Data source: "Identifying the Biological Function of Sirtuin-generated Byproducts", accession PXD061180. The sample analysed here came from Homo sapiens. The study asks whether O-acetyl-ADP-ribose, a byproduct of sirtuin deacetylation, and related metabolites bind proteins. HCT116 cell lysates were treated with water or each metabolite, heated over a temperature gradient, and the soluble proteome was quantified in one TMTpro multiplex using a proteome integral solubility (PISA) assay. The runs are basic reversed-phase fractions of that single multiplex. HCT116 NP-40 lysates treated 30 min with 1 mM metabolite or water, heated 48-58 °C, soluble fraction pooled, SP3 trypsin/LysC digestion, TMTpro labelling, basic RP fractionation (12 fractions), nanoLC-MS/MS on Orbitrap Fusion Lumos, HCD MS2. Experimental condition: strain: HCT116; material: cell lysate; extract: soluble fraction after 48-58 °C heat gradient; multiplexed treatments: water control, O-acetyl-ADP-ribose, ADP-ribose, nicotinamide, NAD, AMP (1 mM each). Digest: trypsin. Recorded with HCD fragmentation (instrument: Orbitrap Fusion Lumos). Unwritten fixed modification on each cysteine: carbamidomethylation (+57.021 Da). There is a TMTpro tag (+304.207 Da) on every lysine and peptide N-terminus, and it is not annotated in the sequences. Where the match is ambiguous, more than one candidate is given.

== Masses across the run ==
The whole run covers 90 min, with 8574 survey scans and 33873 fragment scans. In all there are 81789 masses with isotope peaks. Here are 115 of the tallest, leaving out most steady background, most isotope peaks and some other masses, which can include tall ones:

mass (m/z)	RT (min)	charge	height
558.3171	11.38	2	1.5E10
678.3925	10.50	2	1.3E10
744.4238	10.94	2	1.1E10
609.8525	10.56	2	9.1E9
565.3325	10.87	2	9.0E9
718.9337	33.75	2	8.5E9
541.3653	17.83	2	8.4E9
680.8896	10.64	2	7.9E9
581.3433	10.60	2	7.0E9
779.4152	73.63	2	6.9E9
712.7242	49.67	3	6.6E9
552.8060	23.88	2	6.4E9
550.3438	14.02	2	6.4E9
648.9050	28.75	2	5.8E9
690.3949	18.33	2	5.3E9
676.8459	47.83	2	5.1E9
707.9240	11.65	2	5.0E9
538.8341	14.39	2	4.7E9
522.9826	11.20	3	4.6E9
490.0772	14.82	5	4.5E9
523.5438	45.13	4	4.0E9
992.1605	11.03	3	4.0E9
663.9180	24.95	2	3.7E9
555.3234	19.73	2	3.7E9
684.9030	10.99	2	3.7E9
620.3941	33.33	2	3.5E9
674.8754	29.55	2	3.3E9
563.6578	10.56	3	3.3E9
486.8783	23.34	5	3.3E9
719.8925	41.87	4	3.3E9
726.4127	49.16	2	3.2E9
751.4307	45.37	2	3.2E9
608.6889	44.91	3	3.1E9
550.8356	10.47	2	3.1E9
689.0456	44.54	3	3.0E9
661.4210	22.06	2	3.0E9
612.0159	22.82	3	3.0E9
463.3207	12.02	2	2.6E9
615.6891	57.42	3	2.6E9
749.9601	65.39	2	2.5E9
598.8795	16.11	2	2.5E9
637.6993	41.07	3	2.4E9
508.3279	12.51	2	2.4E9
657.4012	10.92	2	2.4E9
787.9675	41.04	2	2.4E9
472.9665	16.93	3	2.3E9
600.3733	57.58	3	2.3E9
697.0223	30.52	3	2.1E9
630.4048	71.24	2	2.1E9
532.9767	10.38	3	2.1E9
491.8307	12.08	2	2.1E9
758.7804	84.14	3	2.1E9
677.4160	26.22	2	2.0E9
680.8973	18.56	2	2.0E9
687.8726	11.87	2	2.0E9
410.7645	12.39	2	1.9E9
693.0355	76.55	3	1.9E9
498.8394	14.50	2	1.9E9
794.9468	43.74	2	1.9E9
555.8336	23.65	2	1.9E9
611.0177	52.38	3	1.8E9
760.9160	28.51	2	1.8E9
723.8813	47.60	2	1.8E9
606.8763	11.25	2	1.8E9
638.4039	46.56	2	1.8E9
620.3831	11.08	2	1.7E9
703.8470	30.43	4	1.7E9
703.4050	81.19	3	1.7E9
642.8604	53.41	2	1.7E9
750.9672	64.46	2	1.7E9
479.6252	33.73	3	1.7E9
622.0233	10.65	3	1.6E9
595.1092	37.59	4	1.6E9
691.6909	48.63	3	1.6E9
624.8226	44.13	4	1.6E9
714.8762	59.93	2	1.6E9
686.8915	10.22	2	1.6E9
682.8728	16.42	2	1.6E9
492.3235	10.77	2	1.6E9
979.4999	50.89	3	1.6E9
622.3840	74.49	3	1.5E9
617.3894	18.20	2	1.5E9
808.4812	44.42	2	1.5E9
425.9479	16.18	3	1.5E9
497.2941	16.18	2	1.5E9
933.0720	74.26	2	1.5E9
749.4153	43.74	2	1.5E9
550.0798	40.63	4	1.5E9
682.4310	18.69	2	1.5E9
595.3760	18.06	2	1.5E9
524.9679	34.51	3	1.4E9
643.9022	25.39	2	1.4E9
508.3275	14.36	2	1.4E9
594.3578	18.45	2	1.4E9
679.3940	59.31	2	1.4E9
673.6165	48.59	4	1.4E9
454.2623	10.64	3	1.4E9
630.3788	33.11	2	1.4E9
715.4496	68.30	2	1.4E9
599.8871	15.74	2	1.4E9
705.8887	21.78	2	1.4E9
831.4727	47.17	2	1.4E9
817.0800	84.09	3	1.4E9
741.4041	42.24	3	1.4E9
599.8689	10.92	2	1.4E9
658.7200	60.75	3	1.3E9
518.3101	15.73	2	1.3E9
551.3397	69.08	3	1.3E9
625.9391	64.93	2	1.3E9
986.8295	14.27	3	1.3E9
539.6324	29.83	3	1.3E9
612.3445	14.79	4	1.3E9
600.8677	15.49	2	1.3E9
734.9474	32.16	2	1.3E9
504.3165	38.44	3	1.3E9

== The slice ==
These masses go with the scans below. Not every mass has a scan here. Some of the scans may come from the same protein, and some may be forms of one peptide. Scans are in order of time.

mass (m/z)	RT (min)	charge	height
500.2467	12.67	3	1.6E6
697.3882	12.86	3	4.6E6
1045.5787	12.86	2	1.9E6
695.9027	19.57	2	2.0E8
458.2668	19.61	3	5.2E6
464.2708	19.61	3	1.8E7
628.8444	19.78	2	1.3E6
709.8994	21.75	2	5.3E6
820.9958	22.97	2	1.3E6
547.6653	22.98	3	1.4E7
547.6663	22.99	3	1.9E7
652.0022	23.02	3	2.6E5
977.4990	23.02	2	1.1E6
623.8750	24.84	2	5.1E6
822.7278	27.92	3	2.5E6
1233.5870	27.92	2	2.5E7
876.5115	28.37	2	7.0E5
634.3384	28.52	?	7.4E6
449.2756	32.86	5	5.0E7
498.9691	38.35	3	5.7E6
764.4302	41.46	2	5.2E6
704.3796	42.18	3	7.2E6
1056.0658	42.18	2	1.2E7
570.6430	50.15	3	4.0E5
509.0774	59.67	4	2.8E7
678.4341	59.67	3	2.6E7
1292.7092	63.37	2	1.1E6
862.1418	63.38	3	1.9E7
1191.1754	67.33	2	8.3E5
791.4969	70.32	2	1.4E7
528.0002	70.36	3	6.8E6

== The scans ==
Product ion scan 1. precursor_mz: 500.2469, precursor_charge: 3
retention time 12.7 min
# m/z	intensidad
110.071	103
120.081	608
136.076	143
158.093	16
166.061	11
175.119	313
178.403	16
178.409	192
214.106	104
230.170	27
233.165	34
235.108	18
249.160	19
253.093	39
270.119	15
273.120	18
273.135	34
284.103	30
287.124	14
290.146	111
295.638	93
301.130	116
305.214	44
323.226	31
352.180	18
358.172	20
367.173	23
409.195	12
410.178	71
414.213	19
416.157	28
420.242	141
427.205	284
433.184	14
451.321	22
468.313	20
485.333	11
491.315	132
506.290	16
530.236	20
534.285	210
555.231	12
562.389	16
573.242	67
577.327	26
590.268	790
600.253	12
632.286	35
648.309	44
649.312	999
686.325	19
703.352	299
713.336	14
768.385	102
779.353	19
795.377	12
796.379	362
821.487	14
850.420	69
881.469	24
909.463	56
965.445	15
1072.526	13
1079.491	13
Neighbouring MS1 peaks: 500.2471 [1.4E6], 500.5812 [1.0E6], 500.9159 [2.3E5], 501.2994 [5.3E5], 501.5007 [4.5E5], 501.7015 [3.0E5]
Candidate peptides:
1) DNDFIYHDR | high
Fragment ions: y_1 175.119, y_2 290.146, y_3 427.205, y_3++ 214.106, y_4 590.268, y_4++ 295.638, y_5 703.352, y_5++ 352.180, y_6 850.420, y_7 965.445, y_8 1079.491, b_1 420.242, b_2 534.285, b_3 649.312, b_4 796.379, b_5 909.463, b_6 1072.526, y_1-NH3 158.093, y_2-NH3 273.120, y_3-H2O 409.195, y_3-NH3 410.178, y_4-NH3 573.242, y_4-NH3++ 287.124, y_5-NH3 686.325, b_3-NH3 632.286, b_4-NH3 779.353, a_2 506.290, a_4 768.385, a_5 881.469, int(HD) 253.093, int(YH-CO) 273.135, int(YH) 301.130, int(IYH) 414.213, int(YHD) 416.157, H immonium 110.071, F immonium 120.081, Y immonium 136.076, tag ion 305.214

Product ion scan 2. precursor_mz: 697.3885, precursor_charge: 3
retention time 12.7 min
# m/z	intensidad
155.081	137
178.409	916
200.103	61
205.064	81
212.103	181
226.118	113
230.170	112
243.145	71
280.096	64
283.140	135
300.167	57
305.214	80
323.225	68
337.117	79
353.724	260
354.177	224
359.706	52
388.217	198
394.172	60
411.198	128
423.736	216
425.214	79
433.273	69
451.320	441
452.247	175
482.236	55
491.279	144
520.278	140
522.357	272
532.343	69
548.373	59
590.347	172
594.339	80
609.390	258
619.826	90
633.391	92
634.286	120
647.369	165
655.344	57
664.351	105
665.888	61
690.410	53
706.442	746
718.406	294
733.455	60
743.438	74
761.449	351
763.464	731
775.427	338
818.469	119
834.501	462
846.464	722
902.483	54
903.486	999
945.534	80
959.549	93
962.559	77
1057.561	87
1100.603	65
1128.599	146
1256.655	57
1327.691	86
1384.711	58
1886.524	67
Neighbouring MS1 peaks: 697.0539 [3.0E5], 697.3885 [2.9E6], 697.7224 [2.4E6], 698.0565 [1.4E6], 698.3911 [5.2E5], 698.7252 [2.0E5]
Candidate peptides:
1) GEVGAGAGPGAQAGPSAK | high
Fragment ions: y_1 451.320, y_2 522.357, y_3 609.390, y_4 706.442, y_4++ 353.724, y_5 763.464, y_6 834.501, y_7 962.559, y_10++ 594.339, b_2 491.279, b_3 590.347, b_4 647.369, b_5 718.406, b_6 775.427, b_7 846.464, b_8 903.486, b_10 1057.561, b_11 1128.599, b_12 1256.655, b_13 1327.691, b_14 1384.711, y_7-NH3 945.534, a_5 690.410, a_7 818.469, a_11 1100.603, int(GP) 155.081, int(AQ) 200.103, int(GPG) 212.103, int(AGP) 226.118, int(GAGP) 283.140, int(PGAQ) 354.177, int(PGAQA) 425.214, int(PGAQAG) 482.236, tag ion 305.214

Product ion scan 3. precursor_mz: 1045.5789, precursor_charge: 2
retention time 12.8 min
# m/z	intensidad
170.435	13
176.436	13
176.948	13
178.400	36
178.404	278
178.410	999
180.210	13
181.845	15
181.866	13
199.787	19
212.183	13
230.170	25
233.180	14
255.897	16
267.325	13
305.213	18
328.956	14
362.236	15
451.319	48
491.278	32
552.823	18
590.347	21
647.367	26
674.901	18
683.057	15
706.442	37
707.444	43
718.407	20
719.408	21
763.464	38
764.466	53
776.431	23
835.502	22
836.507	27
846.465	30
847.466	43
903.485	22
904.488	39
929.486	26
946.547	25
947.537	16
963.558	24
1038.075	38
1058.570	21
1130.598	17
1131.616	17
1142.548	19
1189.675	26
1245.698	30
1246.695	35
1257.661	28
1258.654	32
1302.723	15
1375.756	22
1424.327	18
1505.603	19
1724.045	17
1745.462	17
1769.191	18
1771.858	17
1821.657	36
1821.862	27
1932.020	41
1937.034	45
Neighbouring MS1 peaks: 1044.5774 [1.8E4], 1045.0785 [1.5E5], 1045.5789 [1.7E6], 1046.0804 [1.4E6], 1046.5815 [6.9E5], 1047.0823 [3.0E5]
The same neutral mass as scan 2, at another charge and at about the same time. Recurring here: that scan's b_3, b_4, b_5, b_7, b_8, y_1, y_4 and y_5.
Candidate peptides:
1) GEVGAGAGPGAQAGPSAK | fairly high
Fragment ions: y_1 451.319, y_4 706.442, y_5 763.464, b_1 362.236, b_2 491.278, b_3 590.347, b_4 647.367, b_5 718.407, b_7 846.465, b_8 903.485, tag ion 305.213

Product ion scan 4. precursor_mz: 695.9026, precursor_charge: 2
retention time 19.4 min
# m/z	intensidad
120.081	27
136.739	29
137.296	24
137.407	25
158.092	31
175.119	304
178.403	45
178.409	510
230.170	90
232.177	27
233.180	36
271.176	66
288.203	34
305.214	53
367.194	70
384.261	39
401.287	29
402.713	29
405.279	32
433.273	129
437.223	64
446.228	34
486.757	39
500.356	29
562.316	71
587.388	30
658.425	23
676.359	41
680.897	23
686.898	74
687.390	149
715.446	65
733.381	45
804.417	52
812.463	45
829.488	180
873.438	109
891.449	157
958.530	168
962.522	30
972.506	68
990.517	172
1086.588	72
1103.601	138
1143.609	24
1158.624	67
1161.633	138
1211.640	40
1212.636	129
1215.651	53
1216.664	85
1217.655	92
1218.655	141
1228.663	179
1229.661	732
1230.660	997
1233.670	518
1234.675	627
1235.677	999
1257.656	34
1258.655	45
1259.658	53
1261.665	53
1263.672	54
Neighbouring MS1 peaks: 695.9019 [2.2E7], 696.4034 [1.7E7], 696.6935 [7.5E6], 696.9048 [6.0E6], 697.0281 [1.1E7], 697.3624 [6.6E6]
Candidate peptides:
1) QENGASVILR | high
Fragment ions: y_1 175.119, y_2 288.203, y_3 401.287, y_4 500.356, y_5 587.388, y_6 658.425, y_7 715.446, y_8 829.488, y_9 958.530, b_1 433.273, b_2 562.316, b_3 676.359, b_4 733.381, b_5 804.417, b_6 891.449, b_7 990.517, b_8 1103.601, y_1-NH3 158.092, y_2-NH3 271.176, y_3-NH3 384.261, y_8-NH3 812.463, b_6-H2O 873.438, b_7-H2O 972.506, a_1 405.279, a_7 962.522, parent-H2O++ 686.898, parent-NH3++ 687.390, tag ion 305.214

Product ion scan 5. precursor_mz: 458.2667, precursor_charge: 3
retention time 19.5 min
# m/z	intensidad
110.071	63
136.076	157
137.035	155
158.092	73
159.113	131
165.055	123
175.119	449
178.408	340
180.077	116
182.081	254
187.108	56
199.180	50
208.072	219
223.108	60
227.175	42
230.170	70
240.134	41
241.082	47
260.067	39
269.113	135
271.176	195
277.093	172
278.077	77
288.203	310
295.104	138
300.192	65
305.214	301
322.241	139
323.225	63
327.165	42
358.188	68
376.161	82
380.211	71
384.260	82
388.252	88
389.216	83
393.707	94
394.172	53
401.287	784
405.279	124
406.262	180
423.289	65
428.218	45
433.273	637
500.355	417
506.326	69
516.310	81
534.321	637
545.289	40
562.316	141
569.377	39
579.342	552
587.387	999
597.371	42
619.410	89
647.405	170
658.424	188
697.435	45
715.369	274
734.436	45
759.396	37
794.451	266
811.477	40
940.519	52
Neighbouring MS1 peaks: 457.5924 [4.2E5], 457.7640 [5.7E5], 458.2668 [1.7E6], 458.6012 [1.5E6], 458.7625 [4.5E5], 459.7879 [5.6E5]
Candidate peptides: unknown

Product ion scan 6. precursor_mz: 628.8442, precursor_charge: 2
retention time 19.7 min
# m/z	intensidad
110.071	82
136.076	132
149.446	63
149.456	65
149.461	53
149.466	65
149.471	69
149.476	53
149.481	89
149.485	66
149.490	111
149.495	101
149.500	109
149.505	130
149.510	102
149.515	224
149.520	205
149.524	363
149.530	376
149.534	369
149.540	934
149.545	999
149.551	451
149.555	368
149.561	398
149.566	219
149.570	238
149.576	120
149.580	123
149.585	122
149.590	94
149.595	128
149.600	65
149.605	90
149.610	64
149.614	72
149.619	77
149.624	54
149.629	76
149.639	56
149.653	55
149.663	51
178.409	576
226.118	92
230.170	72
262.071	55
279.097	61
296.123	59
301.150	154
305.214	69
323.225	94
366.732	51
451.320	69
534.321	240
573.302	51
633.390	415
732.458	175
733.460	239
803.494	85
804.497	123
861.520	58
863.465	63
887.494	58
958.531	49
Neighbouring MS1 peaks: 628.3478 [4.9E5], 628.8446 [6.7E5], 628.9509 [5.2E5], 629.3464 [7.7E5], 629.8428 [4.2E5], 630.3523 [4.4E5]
Candidate peptides:
1) TQVVAGTNY | medium
Fragment ions: y_2 296.123, b_2 534.321, b_3 633.390, b_4 732.458, b_5 803.494, y_2-NH3 279.097, Y immonium 136.076, tag ion 305.214

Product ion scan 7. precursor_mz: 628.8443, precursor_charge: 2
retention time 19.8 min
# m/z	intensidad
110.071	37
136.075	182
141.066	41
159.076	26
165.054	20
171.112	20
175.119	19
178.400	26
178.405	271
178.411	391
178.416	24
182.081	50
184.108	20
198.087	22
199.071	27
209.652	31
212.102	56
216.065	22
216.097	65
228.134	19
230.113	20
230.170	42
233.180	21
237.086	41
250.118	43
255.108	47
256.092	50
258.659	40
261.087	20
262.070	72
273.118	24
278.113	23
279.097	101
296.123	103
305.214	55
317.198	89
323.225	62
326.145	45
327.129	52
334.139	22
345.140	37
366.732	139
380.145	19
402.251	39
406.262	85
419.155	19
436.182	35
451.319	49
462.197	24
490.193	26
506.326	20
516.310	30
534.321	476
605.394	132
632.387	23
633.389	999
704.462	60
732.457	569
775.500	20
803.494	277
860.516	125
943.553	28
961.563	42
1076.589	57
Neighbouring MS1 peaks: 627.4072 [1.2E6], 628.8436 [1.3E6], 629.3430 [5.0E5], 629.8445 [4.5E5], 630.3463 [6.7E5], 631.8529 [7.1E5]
Candidate peptides:
1) TQVVAGTNY | high
Fragment ions: y_1 182.081, y_2 296.123, b_1 406.262, b_2 534.321, b_3 633.389, b_4 732.457, b_5 803.494, b_6 860.516, b_7 961.563, y_2-H2O 278.113, y_2-NH3 279.097, y_3-NH3 380.145, y_4-H2O 436.182, b_2-H2O 516.310, b_7-H2O 943.553, a_2 506.326, a_3 605.394, a_4 704.462, a_5 775.500, int(GT-H2O) 141.066, int(GT) 159.076, int(VA) 171.112, int(TN-H2O) 198.087, int(AGT-H2O) 212.102, int(TN) 216.097, int(QV) 228.134, int(AGT) 230.113, int(GTN-H2O) 255.108, int(GTN) 273.118, Y immonium 136.075, tag ion 305.214

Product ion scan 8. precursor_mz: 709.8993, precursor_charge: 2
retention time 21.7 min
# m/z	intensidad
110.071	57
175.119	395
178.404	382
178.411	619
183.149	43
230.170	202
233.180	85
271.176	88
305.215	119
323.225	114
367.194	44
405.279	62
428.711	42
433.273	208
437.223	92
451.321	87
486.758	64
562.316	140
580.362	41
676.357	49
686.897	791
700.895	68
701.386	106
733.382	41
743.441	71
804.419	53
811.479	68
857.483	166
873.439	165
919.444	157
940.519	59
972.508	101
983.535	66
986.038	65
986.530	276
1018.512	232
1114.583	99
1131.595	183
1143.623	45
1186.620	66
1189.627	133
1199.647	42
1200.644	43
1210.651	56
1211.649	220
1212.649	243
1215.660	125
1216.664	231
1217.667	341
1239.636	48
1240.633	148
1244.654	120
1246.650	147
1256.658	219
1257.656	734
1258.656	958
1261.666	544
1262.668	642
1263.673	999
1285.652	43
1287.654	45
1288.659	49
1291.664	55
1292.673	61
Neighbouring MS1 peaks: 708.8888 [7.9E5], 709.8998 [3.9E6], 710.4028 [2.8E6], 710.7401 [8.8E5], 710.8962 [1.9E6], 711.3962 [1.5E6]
Against scan 4, the neutral mass is about 27.99 Da heavier. The peaks in common include that scan's b_1, b_2, b_3, b_4, b_5 and y_1. Moved by the same mass: that scan's b_6 to 919.444, b_7 to 1018.512, b_8 to 1131.595, y_7 to 743.441, y_8 to 857.483.
Candidate peptides:
1) QENGAS[Formyl]VILR | fairly high
Fragment ions: y_1 175.119, y_7 743.441, y_8 857.483, y_9 986.530, b_1 433.273, b_2 562.316, b_3 676.357, b_4 733.382, b_5 804.419, b_6 919.444, b_7 1018.512, b_8 1131.595, y_2-NH3 271.176, a_1 405.279, parent-H2O++ 700.895, parent-NH3++ 701.386, tag ion 305.215

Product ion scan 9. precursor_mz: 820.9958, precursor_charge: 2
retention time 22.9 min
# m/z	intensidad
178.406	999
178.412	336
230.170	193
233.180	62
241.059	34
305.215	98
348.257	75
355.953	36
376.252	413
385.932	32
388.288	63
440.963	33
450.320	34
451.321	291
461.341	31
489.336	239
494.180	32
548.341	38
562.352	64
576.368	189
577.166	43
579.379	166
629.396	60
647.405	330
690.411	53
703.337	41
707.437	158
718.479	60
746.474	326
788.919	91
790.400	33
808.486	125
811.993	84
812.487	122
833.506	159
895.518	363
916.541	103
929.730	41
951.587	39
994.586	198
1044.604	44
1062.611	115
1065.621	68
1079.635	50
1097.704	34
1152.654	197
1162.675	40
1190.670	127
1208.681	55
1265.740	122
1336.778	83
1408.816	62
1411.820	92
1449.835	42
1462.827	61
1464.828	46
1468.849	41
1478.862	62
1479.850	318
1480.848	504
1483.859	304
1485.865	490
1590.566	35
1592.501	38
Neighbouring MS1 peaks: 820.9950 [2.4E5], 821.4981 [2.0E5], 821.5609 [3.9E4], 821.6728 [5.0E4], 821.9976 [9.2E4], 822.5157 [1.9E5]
Candidate peptides:
1) ALSAVSTQQK | high
Fragment ions: y_1 451.321, y_2 579.379, y_3 707.437, y_4 808.486, y_5 895.518, y_6 994.586, y_7 1065.621, y_8 1152.654, y_9 1265.740, b_1 376.252, b_2 489.336, b_3 576.368, b_4 647.405, b_5 746.474, b_6 833.506, b_8 1062.611, b_9 1190.670, y_2-NH3 562.352, y_3-NH3 690.411, b_4-H2O 629.396, b_7-H2O 916.541, b_8-H2O 1044.604, a_1 348.257, a_2 461.341, a_5 718.479, a_9 1162.675, parent-H2O++ 811.993, parent-NH3++ 812.487, tag ion 305.215

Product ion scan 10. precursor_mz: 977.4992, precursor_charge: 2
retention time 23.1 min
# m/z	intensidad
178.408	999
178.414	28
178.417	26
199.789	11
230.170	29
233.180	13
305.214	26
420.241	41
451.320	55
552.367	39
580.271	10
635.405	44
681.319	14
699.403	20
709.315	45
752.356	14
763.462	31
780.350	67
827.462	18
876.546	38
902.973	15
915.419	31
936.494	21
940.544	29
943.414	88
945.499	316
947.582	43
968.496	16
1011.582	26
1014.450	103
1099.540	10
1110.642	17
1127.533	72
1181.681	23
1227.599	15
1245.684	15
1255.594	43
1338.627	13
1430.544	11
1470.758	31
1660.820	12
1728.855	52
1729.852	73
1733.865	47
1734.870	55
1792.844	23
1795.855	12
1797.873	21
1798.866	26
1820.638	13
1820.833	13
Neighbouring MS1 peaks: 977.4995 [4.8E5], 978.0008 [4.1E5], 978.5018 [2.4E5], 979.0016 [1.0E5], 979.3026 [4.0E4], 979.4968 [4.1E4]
Candidate peptides:
1) DCEAYALQM[Oxidation]TK | high
Fragment ions: y_1 451.320, y_2 552.367, y_3 699.403, y_4 827.462, y_5 940.544, y_6 1011.582, y_8 1245.684, b_1 420.241, b_2 580.271, b_3 709.315, b_4 780.350, b_5 943.414, b_6 1014.450, b_7 1127.533, b_8 1255.594, y_3-CH4SO 635.405, y_4-CH4SO 763.462, y_5-CH4SO 876.546, y_6-CH4SO 947.582, y_7-CH4SO 1110.642, y_8-CH4SO 1181.681, y_10-CH4SO 1470.758, b_9-CH4SO 1338.627, a_3 681.319, a_4 752.356, a_5 915.419, a_7 1099.540, a_8 1227.599, parent-CH4SO++ 945.499, parent-H2O++ 968.496, tag ion 305.214

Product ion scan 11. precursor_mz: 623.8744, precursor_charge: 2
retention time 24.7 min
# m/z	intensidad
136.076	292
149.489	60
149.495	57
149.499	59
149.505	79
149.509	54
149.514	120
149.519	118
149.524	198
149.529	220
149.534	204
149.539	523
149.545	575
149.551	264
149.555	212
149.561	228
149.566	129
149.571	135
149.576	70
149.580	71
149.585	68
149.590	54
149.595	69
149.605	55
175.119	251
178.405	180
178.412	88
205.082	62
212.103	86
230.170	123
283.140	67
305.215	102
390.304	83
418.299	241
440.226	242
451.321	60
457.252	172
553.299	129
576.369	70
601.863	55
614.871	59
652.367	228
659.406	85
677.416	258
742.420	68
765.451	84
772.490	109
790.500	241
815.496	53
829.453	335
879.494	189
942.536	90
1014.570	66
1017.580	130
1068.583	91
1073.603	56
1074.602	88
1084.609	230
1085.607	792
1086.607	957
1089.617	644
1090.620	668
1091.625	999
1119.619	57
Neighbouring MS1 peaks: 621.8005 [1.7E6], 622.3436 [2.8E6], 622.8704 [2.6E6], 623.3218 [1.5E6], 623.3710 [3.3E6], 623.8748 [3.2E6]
Candidate peptides:
1) LSATIPNAR | high
Fragment ions: y_1 175.119, y_4 457.252, y_7 742.420, y_8 829.453, b_1 418.299, b_3 576.369, b_4 677.416, b_5 790.500, y_4-NH3 440.226, b_4-H2O 659.406, b_5-H2O 772.490, a_1 390.304, parent-H2O++ 614.871, tag ion 305.215

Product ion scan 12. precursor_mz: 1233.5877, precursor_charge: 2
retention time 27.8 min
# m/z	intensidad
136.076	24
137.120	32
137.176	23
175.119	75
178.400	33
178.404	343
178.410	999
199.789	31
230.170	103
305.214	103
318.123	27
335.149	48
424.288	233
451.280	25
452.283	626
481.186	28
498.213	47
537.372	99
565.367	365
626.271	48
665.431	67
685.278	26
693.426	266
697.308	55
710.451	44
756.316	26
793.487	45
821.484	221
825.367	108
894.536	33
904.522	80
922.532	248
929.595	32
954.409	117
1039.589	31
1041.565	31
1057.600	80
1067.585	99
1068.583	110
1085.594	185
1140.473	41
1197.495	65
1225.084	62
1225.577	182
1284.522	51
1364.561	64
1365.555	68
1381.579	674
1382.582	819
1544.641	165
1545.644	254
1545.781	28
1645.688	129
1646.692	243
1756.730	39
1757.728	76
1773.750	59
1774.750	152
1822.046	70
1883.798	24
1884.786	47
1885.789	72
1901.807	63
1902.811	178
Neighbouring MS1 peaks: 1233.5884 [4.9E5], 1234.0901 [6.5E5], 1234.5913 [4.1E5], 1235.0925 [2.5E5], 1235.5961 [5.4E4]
Candidate peptides:
1) FIQQTYPSGGEEQAQYCR | high
Fragment ions: y_1 175.119, y_2 335.149, y_3 498.213, y_4 626.271, y_5 697.308, y_6 825.367, y_7 954.409, y_9 1140.473, y_10 1197.495, y_11 1284.522, y_12 1381.579, y_13 1544.641, y_14 1645.688, y_15 1773.750, y_16 1901.807, b_1 452.283, b_2 565.367, b_3 693.426, b_4 821.484, b_5 922.532, b_6 1085.594, y_2-NH3 318.123, y_3-NH3 481.186, y_12-NH3 1364.561, y_15-NH3 1756.730, y_16-H2O 1883.798, y_16-NH3 1884.786, b_5-H2O 904.522, b_6-H2O 1067.585, a_1 424.288, a_2 537.372, a_3 665.431, a_4 793.487, a_5 894.536, a_6 1057.600, parent-NH3++ 1225.084, Y immonium 136.076, tag ion 305.214, b_6-H2O 13C 1068.583, y_12-NH3 13C 1365.555, y_12 13C 1382.582, y_13 13C 1545.644, y_14 13C 1646.692, y_15-NH3 13C 1757.728, y_16-NH3 13C 1885.789

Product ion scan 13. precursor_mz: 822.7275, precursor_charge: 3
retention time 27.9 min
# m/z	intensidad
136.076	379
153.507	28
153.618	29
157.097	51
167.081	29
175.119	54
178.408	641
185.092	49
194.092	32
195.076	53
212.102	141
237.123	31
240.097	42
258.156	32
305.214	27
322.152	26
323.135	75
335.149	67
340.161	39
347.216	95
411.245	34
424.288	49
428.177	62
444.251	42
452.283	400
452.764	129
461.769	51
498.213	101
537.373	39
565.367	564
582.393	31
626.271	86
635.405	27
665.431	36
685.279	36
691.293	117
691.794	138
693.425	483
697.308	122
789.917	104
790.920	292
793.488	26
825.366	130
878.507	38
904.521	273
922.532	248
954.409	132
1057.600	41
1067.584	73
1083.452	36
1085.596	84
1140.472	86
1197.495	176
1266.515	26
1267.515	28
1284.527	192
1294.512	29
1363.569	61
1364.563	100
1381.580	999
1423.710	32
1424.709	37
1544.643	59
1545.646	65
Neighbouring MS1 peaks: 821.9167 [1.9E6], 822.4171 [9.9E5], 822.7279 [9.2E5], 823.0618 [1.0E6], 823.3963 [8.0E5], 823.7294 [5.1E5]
Same neutral mass as scan 12, at another charge and at about the same time. Shared peaks include scan 12's y_5, y_6, y_7, y_9, y_10, y_11, y_12 and y_13.
Candidate peptides:
1) FIQQTYPSGGEEQAQYCR | high
Fragment ions: y_1 175.119, y_2 335.149, y_3 498.213, y_4 626.271, y_5 697.308, y_6 825.366, y_7 954.409, y_8 1083.452, y_9 1140.472, y_10 1197.495, y_11 1284.527, y_12 1381.580, y_12++ 691.293, y_13 1544.643, b_1 452.283, b_2 565.367, b_3 693.425, b_5 922.532, b_6 1085.596, y_11-H2O 1266.515, y_12-H2O 1363.569, y_12-NH3 1364.563, b_5-H2O 904.521, b_6-H2O 1067.584, a_1 424.288, a_2 537.373, a_3 665.431, a_6 1057.600, int(PS-CO) 157.097, int(PS-H2O) 167.081, int(PS) 185.092, int(PSGGE) 428.177, Y immonium 136.076, tag ion 305.214, y_12++ 13C 691.794, y_11-H2O 13C 1267.515, y_13 13C 1545.646

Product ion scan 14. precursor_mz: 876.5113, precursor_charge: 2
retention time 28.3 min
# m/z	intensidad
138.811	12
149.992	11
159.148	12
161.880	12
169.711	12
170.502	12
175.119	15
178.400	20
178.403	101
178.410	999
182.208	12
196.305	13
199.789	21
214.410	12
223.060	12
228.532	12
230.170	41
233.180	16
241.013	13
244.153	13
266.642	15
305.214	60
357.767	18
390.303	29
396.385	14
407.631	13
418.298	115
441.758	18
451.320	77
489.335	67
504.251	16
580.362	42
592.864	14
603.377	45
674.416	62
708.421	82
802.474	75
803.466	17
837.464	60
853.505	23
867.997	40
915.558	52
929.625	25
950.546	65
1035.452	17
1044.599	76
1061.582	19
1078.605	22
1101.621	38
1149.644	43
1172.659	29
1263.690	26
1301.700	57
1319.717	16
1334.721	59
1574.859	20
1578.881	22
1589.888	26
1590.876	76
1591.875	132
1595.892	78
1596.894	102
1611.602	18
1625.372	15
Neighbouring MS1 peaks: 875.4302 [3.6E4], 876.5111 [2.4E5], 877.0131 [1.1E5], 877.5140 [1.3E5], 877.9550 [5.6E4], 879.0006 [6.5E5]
Candidate peptides:
1) LANAQLEGAEK | high
Fragment ions: y_1 451.320, y_2 580.362, y_4 708.421, y_5 837.464, y_6 950.546, y_7 1078.605, y_8 1149.644, y_9 1263.690, y_10 1334.721, b_1 418.298, b_2 489.335, b_3 603.377, b_4 674.416, b_5 802.474, b_6 915.558, b_7 1044.599, b_8 1101.621, b_9 1172.659, b_10 1301.700, y_7-NH3 1061.582, a_1 390.303, parent-NH3++ 867.997, tag ion 305.214

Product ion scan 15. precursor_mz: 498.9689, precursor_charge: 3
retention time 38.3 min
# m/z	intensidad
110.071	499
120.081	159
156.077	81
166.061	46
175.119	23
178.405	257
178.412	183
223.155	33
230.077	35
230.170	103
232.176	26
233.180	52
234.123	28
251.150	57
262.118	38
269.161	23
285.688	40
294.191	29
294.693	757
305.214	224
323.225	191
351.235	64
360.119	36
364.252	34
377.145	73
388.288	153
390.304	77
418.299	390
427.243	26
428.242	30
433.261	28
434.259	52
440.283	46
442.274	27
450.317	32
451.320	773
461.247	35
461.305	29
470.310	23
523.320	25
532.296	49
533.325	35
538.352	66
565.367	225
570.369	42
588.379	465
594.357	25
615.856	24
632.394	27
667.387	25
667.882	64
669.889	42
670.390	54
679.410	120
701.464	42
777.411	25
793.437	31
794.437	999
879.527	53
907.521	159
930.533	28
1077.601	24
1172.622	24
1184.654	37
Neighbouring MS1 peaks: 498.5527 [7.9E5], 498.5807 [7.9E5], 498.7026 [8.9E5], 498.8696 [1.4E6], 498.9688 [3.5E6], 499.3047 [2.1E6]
Candidate peptides:
1) LFNDIHK | high
Fragment ions: y_1 451.320, y_2 588.379, y_2++ 294.693, y_3 701.464, y_3++ 351.235, y_5 930.533, y_6 1077.601, b_1 418.299, b_2 565.367, b_3 679.410, b_4 794.437, b_5 907.521, y_2-H2O 570.369, b_4-NH3 777.411, a_1 390.304, a_5 879.527, int(IH-CO) 223.155, int(ND) 230.077, int(FN-CO) 234.123, int(IH) 251.150, int(FN) 262.118, int(FND) 377.145, H immonium 110.071, F immonium 120.081, tag ion 305.214

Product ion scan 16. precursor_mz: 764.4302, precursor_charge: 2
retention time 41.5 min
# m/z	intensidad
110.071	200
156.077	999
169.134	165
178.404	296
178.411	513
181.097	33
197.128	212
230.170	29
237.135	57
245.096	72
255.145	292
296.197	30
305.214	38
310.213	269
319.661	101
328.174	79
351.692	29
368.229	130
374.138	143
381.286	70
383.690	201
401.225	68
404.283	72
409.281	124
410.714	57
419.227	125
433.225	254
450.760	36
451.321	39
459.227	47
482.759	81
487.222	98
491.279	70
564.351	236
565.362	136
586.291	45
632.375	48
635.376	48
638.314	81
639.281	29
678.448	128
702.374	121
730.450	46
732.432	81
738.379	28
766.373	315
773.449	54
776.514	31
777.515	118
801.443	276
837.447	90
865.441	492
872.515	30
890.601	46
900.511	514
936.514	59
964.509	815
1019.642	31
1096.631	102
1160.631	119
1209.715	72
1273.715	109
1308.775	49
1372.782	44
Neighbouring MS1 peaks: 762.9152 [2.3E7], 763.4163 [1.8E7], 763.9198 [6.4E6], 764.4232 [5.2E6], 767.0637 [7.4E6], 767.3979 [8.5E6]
Candidate peptides:
1) GEM[Oxidation]QVVPVLVH | high
Fragment ions: y_1 156.077, y_2 255.145, y_3 368.229, y_5 564.351, b_2 491.279, b_3 638.314, b_4 766.373, b_5 865.441, b_6 964.509, b_8 1160.631, b_9 1273.715, b_10 1372.782, y_2-H2O 237.135, b_4-CH4SO 702.374, b_5-CH4SO 801.443, b_6-CH4SO 900.511, b_8-CH4SO 1096.631, b_9-CH4SO 1209.715, a_4 738.379, a_5 837.447, a_6 936.514, parent-CH4SO++ 732.432, int(VP-CO) 169.134, int(VP) 197.128, int(VVP) 296.197, int(PVL) 310.213, int(VPVL) 409.281, H immonium 110.071, tag ion 305.214

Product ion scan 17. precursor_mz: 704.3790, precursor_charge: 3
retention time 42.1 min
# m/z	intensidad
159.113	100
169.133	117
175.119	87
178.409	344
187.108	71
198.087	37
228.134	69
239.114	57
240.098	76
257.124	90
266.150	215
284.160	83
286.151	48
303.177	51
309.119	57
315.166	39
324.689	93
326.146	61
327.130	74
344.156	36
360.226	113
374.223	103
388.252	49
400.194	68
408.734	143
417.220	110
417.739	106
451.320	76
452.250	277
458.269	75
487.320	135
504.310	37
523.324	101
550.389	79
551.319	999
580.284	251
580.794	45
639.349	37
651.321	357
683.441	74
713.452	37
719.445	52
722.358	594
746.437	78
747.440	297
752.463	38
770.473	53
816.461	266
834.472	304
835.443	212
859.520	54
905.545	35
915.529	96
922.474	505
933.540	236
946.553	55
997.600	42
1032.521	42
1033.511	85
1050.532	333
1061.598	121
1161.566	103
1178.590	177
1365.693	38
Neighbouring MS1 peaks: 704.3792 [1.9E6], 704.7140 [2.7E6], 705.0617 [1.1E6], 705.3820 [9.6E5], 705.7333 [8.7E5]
Candidate peptides:
1) M[Oxidation]VPVSVQQSLAAYNQR | high
Fragment ions: y_1 175.119, y_2 303.177, y_3 417.220, y_4 580.284, y_5 651.321, y_6 722.358, y_7 835.443, y_8 922.474, y_9 1050.532, y_10 1178.590, b_1 452.250, b_2 551.319, b_4 747.440, b_5 834.472, b_6 933.540, b_7 1061.598, y_2-NH3 286.151, y_3-NH3 400.194, y_9-H2O 1032.521, y_9-NH3 1033.511, y_10-NH3 1161.566, y_10-H2O++ 580.794, b_2-CH4SO 487.320, b_4-CH4SO 683.441, b_5-CH4SO 770.473, b_5-H2O 816.461, b_6-H2O 915.529, b_7-CH4SO 997.600, a_2 523.324, a_4 719.445, a_6 905.545, int(VS-CO) 159.113, int(VS) 187.108, int(VQ) 228.134, int(QQ) 257.124, int(PVS-H2O) 266.150, int(PVS) 284.160, int(SVQ) 315.166, int(QQS-H2O) 326.146, int(QQS) 344.156, int(PVSVQQ) 639.349
Likely co-fragmented peptide: QAIELSPDNQYVK, charge 3, m/z 705.06; its peaks: y_1 451.320, b_2 504.310, y_2 550.389, y_3 713.452, b_4 746.437, b_5 859.520, b_6 946.553

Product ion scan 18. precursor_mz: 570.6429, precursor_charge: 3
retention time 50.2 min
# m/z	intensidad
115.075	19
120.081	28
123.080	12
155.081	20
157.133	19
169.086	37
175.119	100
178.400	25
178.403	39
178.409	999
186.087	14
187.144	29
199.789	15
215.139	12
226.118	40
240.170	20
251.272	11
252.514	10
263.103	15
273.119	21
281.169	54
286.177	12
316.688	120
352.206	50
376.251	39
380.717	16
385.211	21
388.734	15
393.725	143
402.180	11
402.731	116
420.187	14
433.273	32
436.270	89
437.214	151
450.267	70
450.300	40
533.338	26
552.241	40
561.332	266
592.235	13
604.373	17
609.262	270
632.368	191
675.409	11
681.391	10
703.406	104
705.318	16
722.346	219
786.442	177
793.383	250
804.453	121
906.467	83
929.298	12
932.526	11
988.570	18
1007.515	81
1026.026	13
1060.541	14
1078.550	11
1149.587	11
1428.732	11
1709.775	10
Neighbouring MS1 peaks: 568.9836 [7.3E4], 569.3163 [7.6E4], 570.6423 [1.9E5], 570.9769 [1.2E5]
Candidate peptides:
1) AGQAATLALGDFDR | high
Fragment ions: y_1 175.119, y_3 437.214, y_4 552.241, y_5 609.262, y_6 722.346, y_7 793.383, y_8 906.467, y_9 1007.515, y_10 1078.550, y_11 1149.587, b_1 376.251, b_2 433.273, b_3 561.332, b_4 632.368, b_5 703.406, b_6 804.453, b_8 988.570, y_2-NH3 273.119, y_3-NH3 420.187, y_5-NH3 592.235, y_6-NH3 705.318, y_10-H2O 1060.541, b_6-H2O 786.442, a_3 533.338, a_4 604.373, a_5 675.409, int(GQ) 186.087, int(TL-CO) 187.144, int(TL) 215.139, int(DF) 263.103, int(ATL) 286.177, F immonium 120.081

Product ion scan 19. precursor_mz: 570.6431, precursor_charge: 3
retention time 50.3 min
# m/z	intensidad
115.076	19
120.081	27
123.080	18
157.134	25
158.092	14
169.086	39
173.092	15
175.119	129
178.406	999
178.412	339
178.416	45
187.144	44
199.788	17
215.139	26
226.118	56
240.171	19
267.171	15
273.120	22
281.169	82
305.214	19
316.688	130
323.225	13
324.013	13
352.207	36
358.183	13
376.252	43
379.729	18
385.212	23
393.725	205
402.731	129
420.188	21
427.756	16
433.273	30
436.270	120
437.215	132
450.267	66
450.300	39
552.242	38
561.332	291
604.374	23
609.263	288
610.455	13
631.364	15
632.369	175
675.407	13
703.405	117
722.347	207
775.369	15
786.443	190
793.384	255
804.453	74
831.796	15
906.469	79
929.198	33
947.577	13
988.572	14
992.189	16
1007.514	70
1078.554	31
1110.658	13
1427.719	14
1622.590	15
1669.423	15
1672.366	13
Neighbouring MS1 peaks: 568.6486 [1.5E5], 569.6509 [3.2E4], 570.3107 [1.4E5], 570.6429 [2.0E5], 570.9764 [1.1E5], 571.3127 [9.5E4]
Same precursor as scan 18 and at about the same time. The peaks in common include scan 18's y_3, y_4, y_5, y_6, y_7, y_8, y_9 and y_10.
Candidate peptides:
1) AGQAATLALGDFDR | high
Fragment ions: y_1 175.119, y_3 437.215, y_4 552.242, y_5 609.263, y_6 722.347, y_7 793.384, y_8 906.469, y_9 1007.514, y_10 1078.554, b_1 376.252, b_2 433.273, b_3 561.332, b_4 632.369, b_5 703.405, b_6 804.453, b_8 988.572, y_1-NH3 158.092, y_2-NH3 273.120, y_3-NH3 420.188, y_7-H2O 775.369, b_6-H2O 786.443, a_4 604.374, a_5 675.407, int(AT) 173.092, int(TL-CO) 187.144, int(TL) 215.139, F immonium 120.081, tag ion 305.214

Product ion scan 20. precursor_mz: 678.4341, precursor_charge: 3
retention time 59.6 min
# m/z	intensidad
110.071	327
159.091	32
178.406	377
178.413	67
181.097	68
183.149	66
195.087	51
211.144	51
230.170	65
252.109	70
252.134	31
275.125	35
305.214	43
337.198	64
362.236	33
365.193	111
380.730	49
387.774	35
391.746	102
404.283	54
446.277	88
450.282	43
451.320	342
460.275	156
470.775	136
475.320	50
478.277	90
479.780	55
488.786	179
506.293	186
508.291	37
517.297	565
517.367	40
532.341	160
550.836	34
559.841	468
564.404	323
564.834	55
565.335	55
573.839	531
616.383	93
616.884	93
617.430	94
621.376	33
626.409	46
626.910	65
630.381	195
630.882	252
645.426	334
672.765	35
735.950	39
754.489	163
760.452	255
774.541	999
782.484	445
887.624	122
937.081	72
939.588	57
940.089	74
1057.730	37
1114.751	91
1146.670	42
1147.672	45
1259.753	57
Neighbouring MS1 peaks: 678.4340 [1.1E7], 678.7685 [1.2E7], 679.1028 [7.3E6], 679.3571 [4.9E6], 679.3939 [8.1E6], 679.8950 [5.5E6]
Candidate peptides:
1) GIGIHHGGLLPILK | high
Fragment ions: y_1 451.320, y_2 564.404, y_4 774.541, y_4++ 387.774, y_5 887.624, y_7 1057.730, y_8 1114.751, y_9++ 626.409, b_1 362.236, b_2 475.320, b_3 532.341, b_4 645.426, b_5 782.484, b_5++ 391.746, b_6++ 460.275, b_7++ 488.786, b_8++ 517.297, b_9 1146.670, b_9++ 573.839, b_10 1259.753, b_10++ 630.381, b_7-H2O++ 479.780, b_8-H2O++ 508.291, b_9-H2O++ 564.834, b_10-H2O++ 621.376, a_4 617.430, a_5 754.489, parent-NH3+++ 672.765, int(LP-CO) 183.149, int(HG) 195.087, int(LP) 211.144, int(HGG) 252.109, int(HH) 275.125, int(HGGL) 365.193, H immonium 110.071, tag ion 305.214, b_9-H2O++ 13C 565.335, y_9++ 13C 626.910, b_10++ 13C 630.882, b_9 13C 1147.672

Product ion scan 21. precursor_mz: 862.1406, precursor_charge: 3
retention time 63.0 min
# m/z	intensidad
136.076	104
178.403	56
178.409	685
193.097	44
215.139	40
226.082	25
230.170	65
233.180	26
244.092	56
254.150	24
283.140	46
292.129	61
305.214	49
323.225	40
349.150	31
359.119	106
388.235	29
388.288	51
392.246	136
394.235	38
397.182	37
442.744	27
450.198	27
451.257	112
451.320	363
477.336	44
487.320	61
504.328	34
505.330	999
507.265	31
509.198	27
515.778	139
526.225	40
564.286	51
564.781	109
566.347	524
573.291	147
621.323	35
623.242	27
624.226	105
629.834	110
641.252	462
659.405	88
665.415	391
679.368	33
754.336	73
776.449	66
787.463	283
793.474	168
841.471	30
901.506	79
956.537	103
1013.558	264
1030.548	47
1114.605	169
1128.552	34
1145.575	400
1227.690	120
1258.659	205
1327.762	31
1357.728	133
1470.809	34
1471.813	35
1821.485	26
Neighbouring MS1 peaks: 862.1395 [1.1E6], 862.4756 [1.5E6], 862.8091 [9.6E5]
Candidate peptides:
1) SLPGQNEDLVLTGYQVDK | high
Fragment ions: y_1 451.320, y_2 566.347, y_3 665.415, y_4 793.474, y_5 956.537, y_6 1013.558, y_7 1114.605, y_8 1227.690, b_1 392.246, b_2 505.330, b_4 659.405, b_5 787.463, b_6 901.506, b_7 1030.548, b_8 1145.575, b_9 1258.659, b_10 1357.728, b_11 1470.809, y_4-NH3 776.449, y_4-H2O++ 388.235, b_2-H2O 487.320, b_8-NH3 1128.552, a_2 477.336, int(LT) 215.139, int(NE-H2O) 226.082, int(NE) 244.092, int(PGQ) 283.140, int(YQ) 292.129, int(GYQ) 349.150, int(NED) 359.119, int(PGQN) 397.182, int(TGYQ) 450.198, int(PGQNE) 526.225, int(PGQNED) 641.252, Y immonium 136.076, tag ion 305.214, b_11 13C 1471.813

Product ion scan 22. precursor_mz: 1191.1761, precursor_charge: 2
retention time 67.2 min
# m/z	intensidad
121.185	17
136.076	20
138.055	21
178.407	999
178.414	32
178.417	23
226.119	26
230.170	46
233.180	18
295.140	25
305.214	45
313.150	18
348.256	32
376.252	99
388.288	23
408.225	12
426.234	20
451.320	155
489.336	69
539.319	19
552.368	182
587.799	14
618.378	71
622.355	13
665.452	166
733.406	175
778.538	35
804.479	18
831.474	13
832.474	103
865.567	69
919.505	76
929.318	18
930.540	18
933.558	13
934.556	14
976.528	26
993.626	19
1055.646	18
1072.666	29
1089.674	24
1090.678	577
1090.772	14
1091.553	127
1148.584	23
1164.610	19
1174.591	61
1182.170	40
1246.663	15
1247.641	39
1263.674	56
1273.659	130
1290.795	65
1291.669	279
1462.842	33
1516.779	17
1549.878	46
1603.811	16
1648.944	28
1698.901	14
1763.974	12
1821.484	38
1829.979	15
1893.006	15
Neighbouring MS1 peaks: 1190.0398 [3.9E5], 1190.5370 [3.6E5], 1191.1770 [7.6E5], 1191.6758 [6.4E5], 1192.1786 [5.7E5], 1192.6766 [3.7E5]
Candidate peptides:
1) AIEDVSGDTVPQSILTK | high
Fragment ions: y_1 451.320, y_2 552.368, y_3 665.452, y_4 778.538, y_5 865.567, y_6 993.626, y_7 1090.678, y_9 1290.795, y_11 1462.842, y_12 1549.878, y_13 1648.944, y_14 1763.974, y_15 1893.006, b_1 376.252, b_2 489.336, b_3 618.378, b_4 733.406, b_5 832.474, b_6 919.505, b_7 976.528, b_8 1091.553, b_10 1291.669, b_12 1516.779, b_13 1603.811, b_15 1829.979, y_7-H2O 1072.666, b_9-H2O 1174.591, b_10-H2O 1273.659, b_14-H2O 1698.901, a_1 348.256, a_5 804.479, a_10 1263.674, parent-H2O++ 1182.170, int(PQ) 226.119, int(PQS-H2O) 295.140, int(PQS) 313.150, int(TVPQ) 426.234, int(PQSIL) 539.319, tag ion 305.214

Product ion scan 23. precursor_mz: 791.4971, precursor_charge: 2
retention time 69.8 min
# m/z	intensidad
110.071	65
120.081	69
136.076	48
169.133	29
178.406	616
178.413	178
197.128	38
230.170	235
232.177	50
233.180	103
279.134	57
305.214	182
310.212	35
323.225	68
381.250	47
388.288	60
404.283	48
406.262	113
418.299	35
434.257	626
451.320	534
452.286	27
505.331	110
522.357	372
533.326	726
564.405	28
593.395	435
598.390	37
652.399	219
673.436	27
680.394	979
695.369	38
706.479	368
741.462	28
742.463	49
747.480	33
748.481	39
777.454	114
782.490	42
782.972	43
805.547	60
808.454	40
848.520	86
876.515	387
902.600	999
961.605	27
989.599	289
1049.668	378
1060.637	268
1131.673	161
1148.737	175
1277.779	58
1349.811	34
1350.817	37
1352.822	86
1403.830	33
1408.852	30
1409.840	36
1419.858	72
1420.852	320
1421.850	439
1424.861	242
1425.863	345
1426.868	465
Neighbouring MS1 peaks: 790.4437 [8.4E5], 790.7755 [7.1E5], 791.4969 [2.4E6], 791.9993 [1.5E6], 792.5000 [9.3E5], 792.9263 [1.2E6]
Candidate peptides:
1) EVFPVLAAK | high
Fragment ions: y_1 451.320, y_2 522.357, y_3 593.395, y_4 706.479, y_5 805.547, y_6 902.600, y_7 1049.668, y_8 1148.737, b_1 434.257, b_2 533.326, b_3 680.394, b_4 777.454, b_5 876.515, b_6 989.599, b_7 1060.637, b_8 1131.673, a_1 406.262, a_2 505.331, a_3 652.399, a_5 848.520, a_6 961.605, parent-H2O++ 782.490, int(PV-CO) 169.133, int(PV) 197.128, int(PVL) 310.212, int(PVLA) 381.250, int(PVLAA) 452.286, F immonium 120.081, tag ion 305.214

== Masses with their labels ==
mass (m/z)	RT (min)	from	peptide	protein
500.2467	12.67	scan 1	DNDFIYHDR	PDCD6IP
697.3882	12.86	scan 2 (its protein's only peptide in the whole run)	GEVGAGAGPGAQAGPSAK	USP19 (rests on one peptide)
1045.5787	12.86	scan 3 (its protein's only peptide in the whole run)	GEVGAGAGPGAQAGPSAK	USP19 (rests on one peptide)
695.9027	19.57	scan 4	QENGASVILR	EEF1D
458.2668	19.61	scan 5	unknown	-
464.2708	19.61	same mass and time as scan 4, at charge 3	QENGASVILR	EEF1D
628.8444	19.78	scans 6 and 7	TQVVAGTNY	CSTA
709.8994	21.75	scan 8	QENGAS[Formyl]VILR	EEF1D
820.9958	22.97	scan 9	ALSAVSTQQK	GOLGA2
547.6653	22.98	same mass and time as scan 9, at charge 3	ALSAVSTQQK	GOLGA2
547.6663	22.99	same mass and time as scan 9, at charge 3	ALSAVSTQQK	GOLGA2
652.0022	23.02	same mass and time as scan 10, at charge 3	DCEAYALQM[Oxidation]TK	MTREX
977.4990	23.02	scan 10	DCEAYALQM[Oxidation]TK	MTREX
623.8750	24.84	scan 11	LSATIPNAR	MTREX
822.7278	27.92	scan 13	FIQQTYPSGGEEQAQYCR	PDCD6IP
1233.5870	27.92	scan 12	FIQQTYPSGGEEQAQYCR	PDCD6IP
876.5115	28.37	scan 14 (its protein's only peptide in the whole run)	LANAQLEGAEK	CCDC88C (rests on one peptide)
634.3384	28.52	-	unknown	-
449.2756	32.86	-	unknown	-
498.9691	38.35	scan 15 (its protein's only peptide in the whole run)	LFNDIHK	CCN1 (rests on one peptide)
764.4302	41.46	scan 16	GEM[Oxidation]QVVPVLVH	MTREX
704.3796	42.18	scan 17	M[Oxidation]VPVSVQQSLAAYNQR	PDCD6IP
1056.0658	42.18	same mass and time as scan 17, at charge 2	M[Oxidation]VPVSVQQSLAAYNQR	PDCD6IP
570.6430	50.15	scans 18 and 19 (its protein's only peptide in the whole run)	AGQAATLALGDFDR	GTPBP2 (rests on one peptide)
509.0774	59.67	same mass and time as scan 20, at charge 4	GIGIHHGGLLPILK	MTREX
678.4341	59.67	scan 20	GIGIHHGGLLPILK	MTREX
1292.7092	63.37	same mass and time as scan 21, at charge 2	SLPGQNEDLVLTGYQVDK	CSTA
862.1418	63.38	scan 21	SLPGQNEDLVLTGYQVDK	CSTA
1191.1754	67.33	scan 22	AIEDVSGDTVPQSILTK	PDCD6IP
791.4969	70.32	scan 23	EVFPVLAAK	PDCD6IP
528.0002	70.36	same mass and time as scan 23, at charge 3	EVFPVLAAK	PDCD6IP

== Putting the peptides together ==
- Scans 1, 12, 13, 17, 22 and 23: 5 peptides of Programmed cell death 6-interacting protein (PDCD6IP, Q8WUM4). These scans cover residues 24-41, 240-248, 314-322, 358-373 and 404-420 of its 868 residues.
- Scans 7 and 21: 2 peptides of Cystatin-A (CSTA, P01040). These scans cover residues 45-53 and 72-89 of its 98 residues. Scan 6 may belong here too.
- Scans 10, 11, 16 and 20: 4 peptides of Exosome RNA helicase MTR4 (MTREX, P42285). These scans cover residues 282-290, 398-408, 451-464 and 724-734 of its 1042 residues.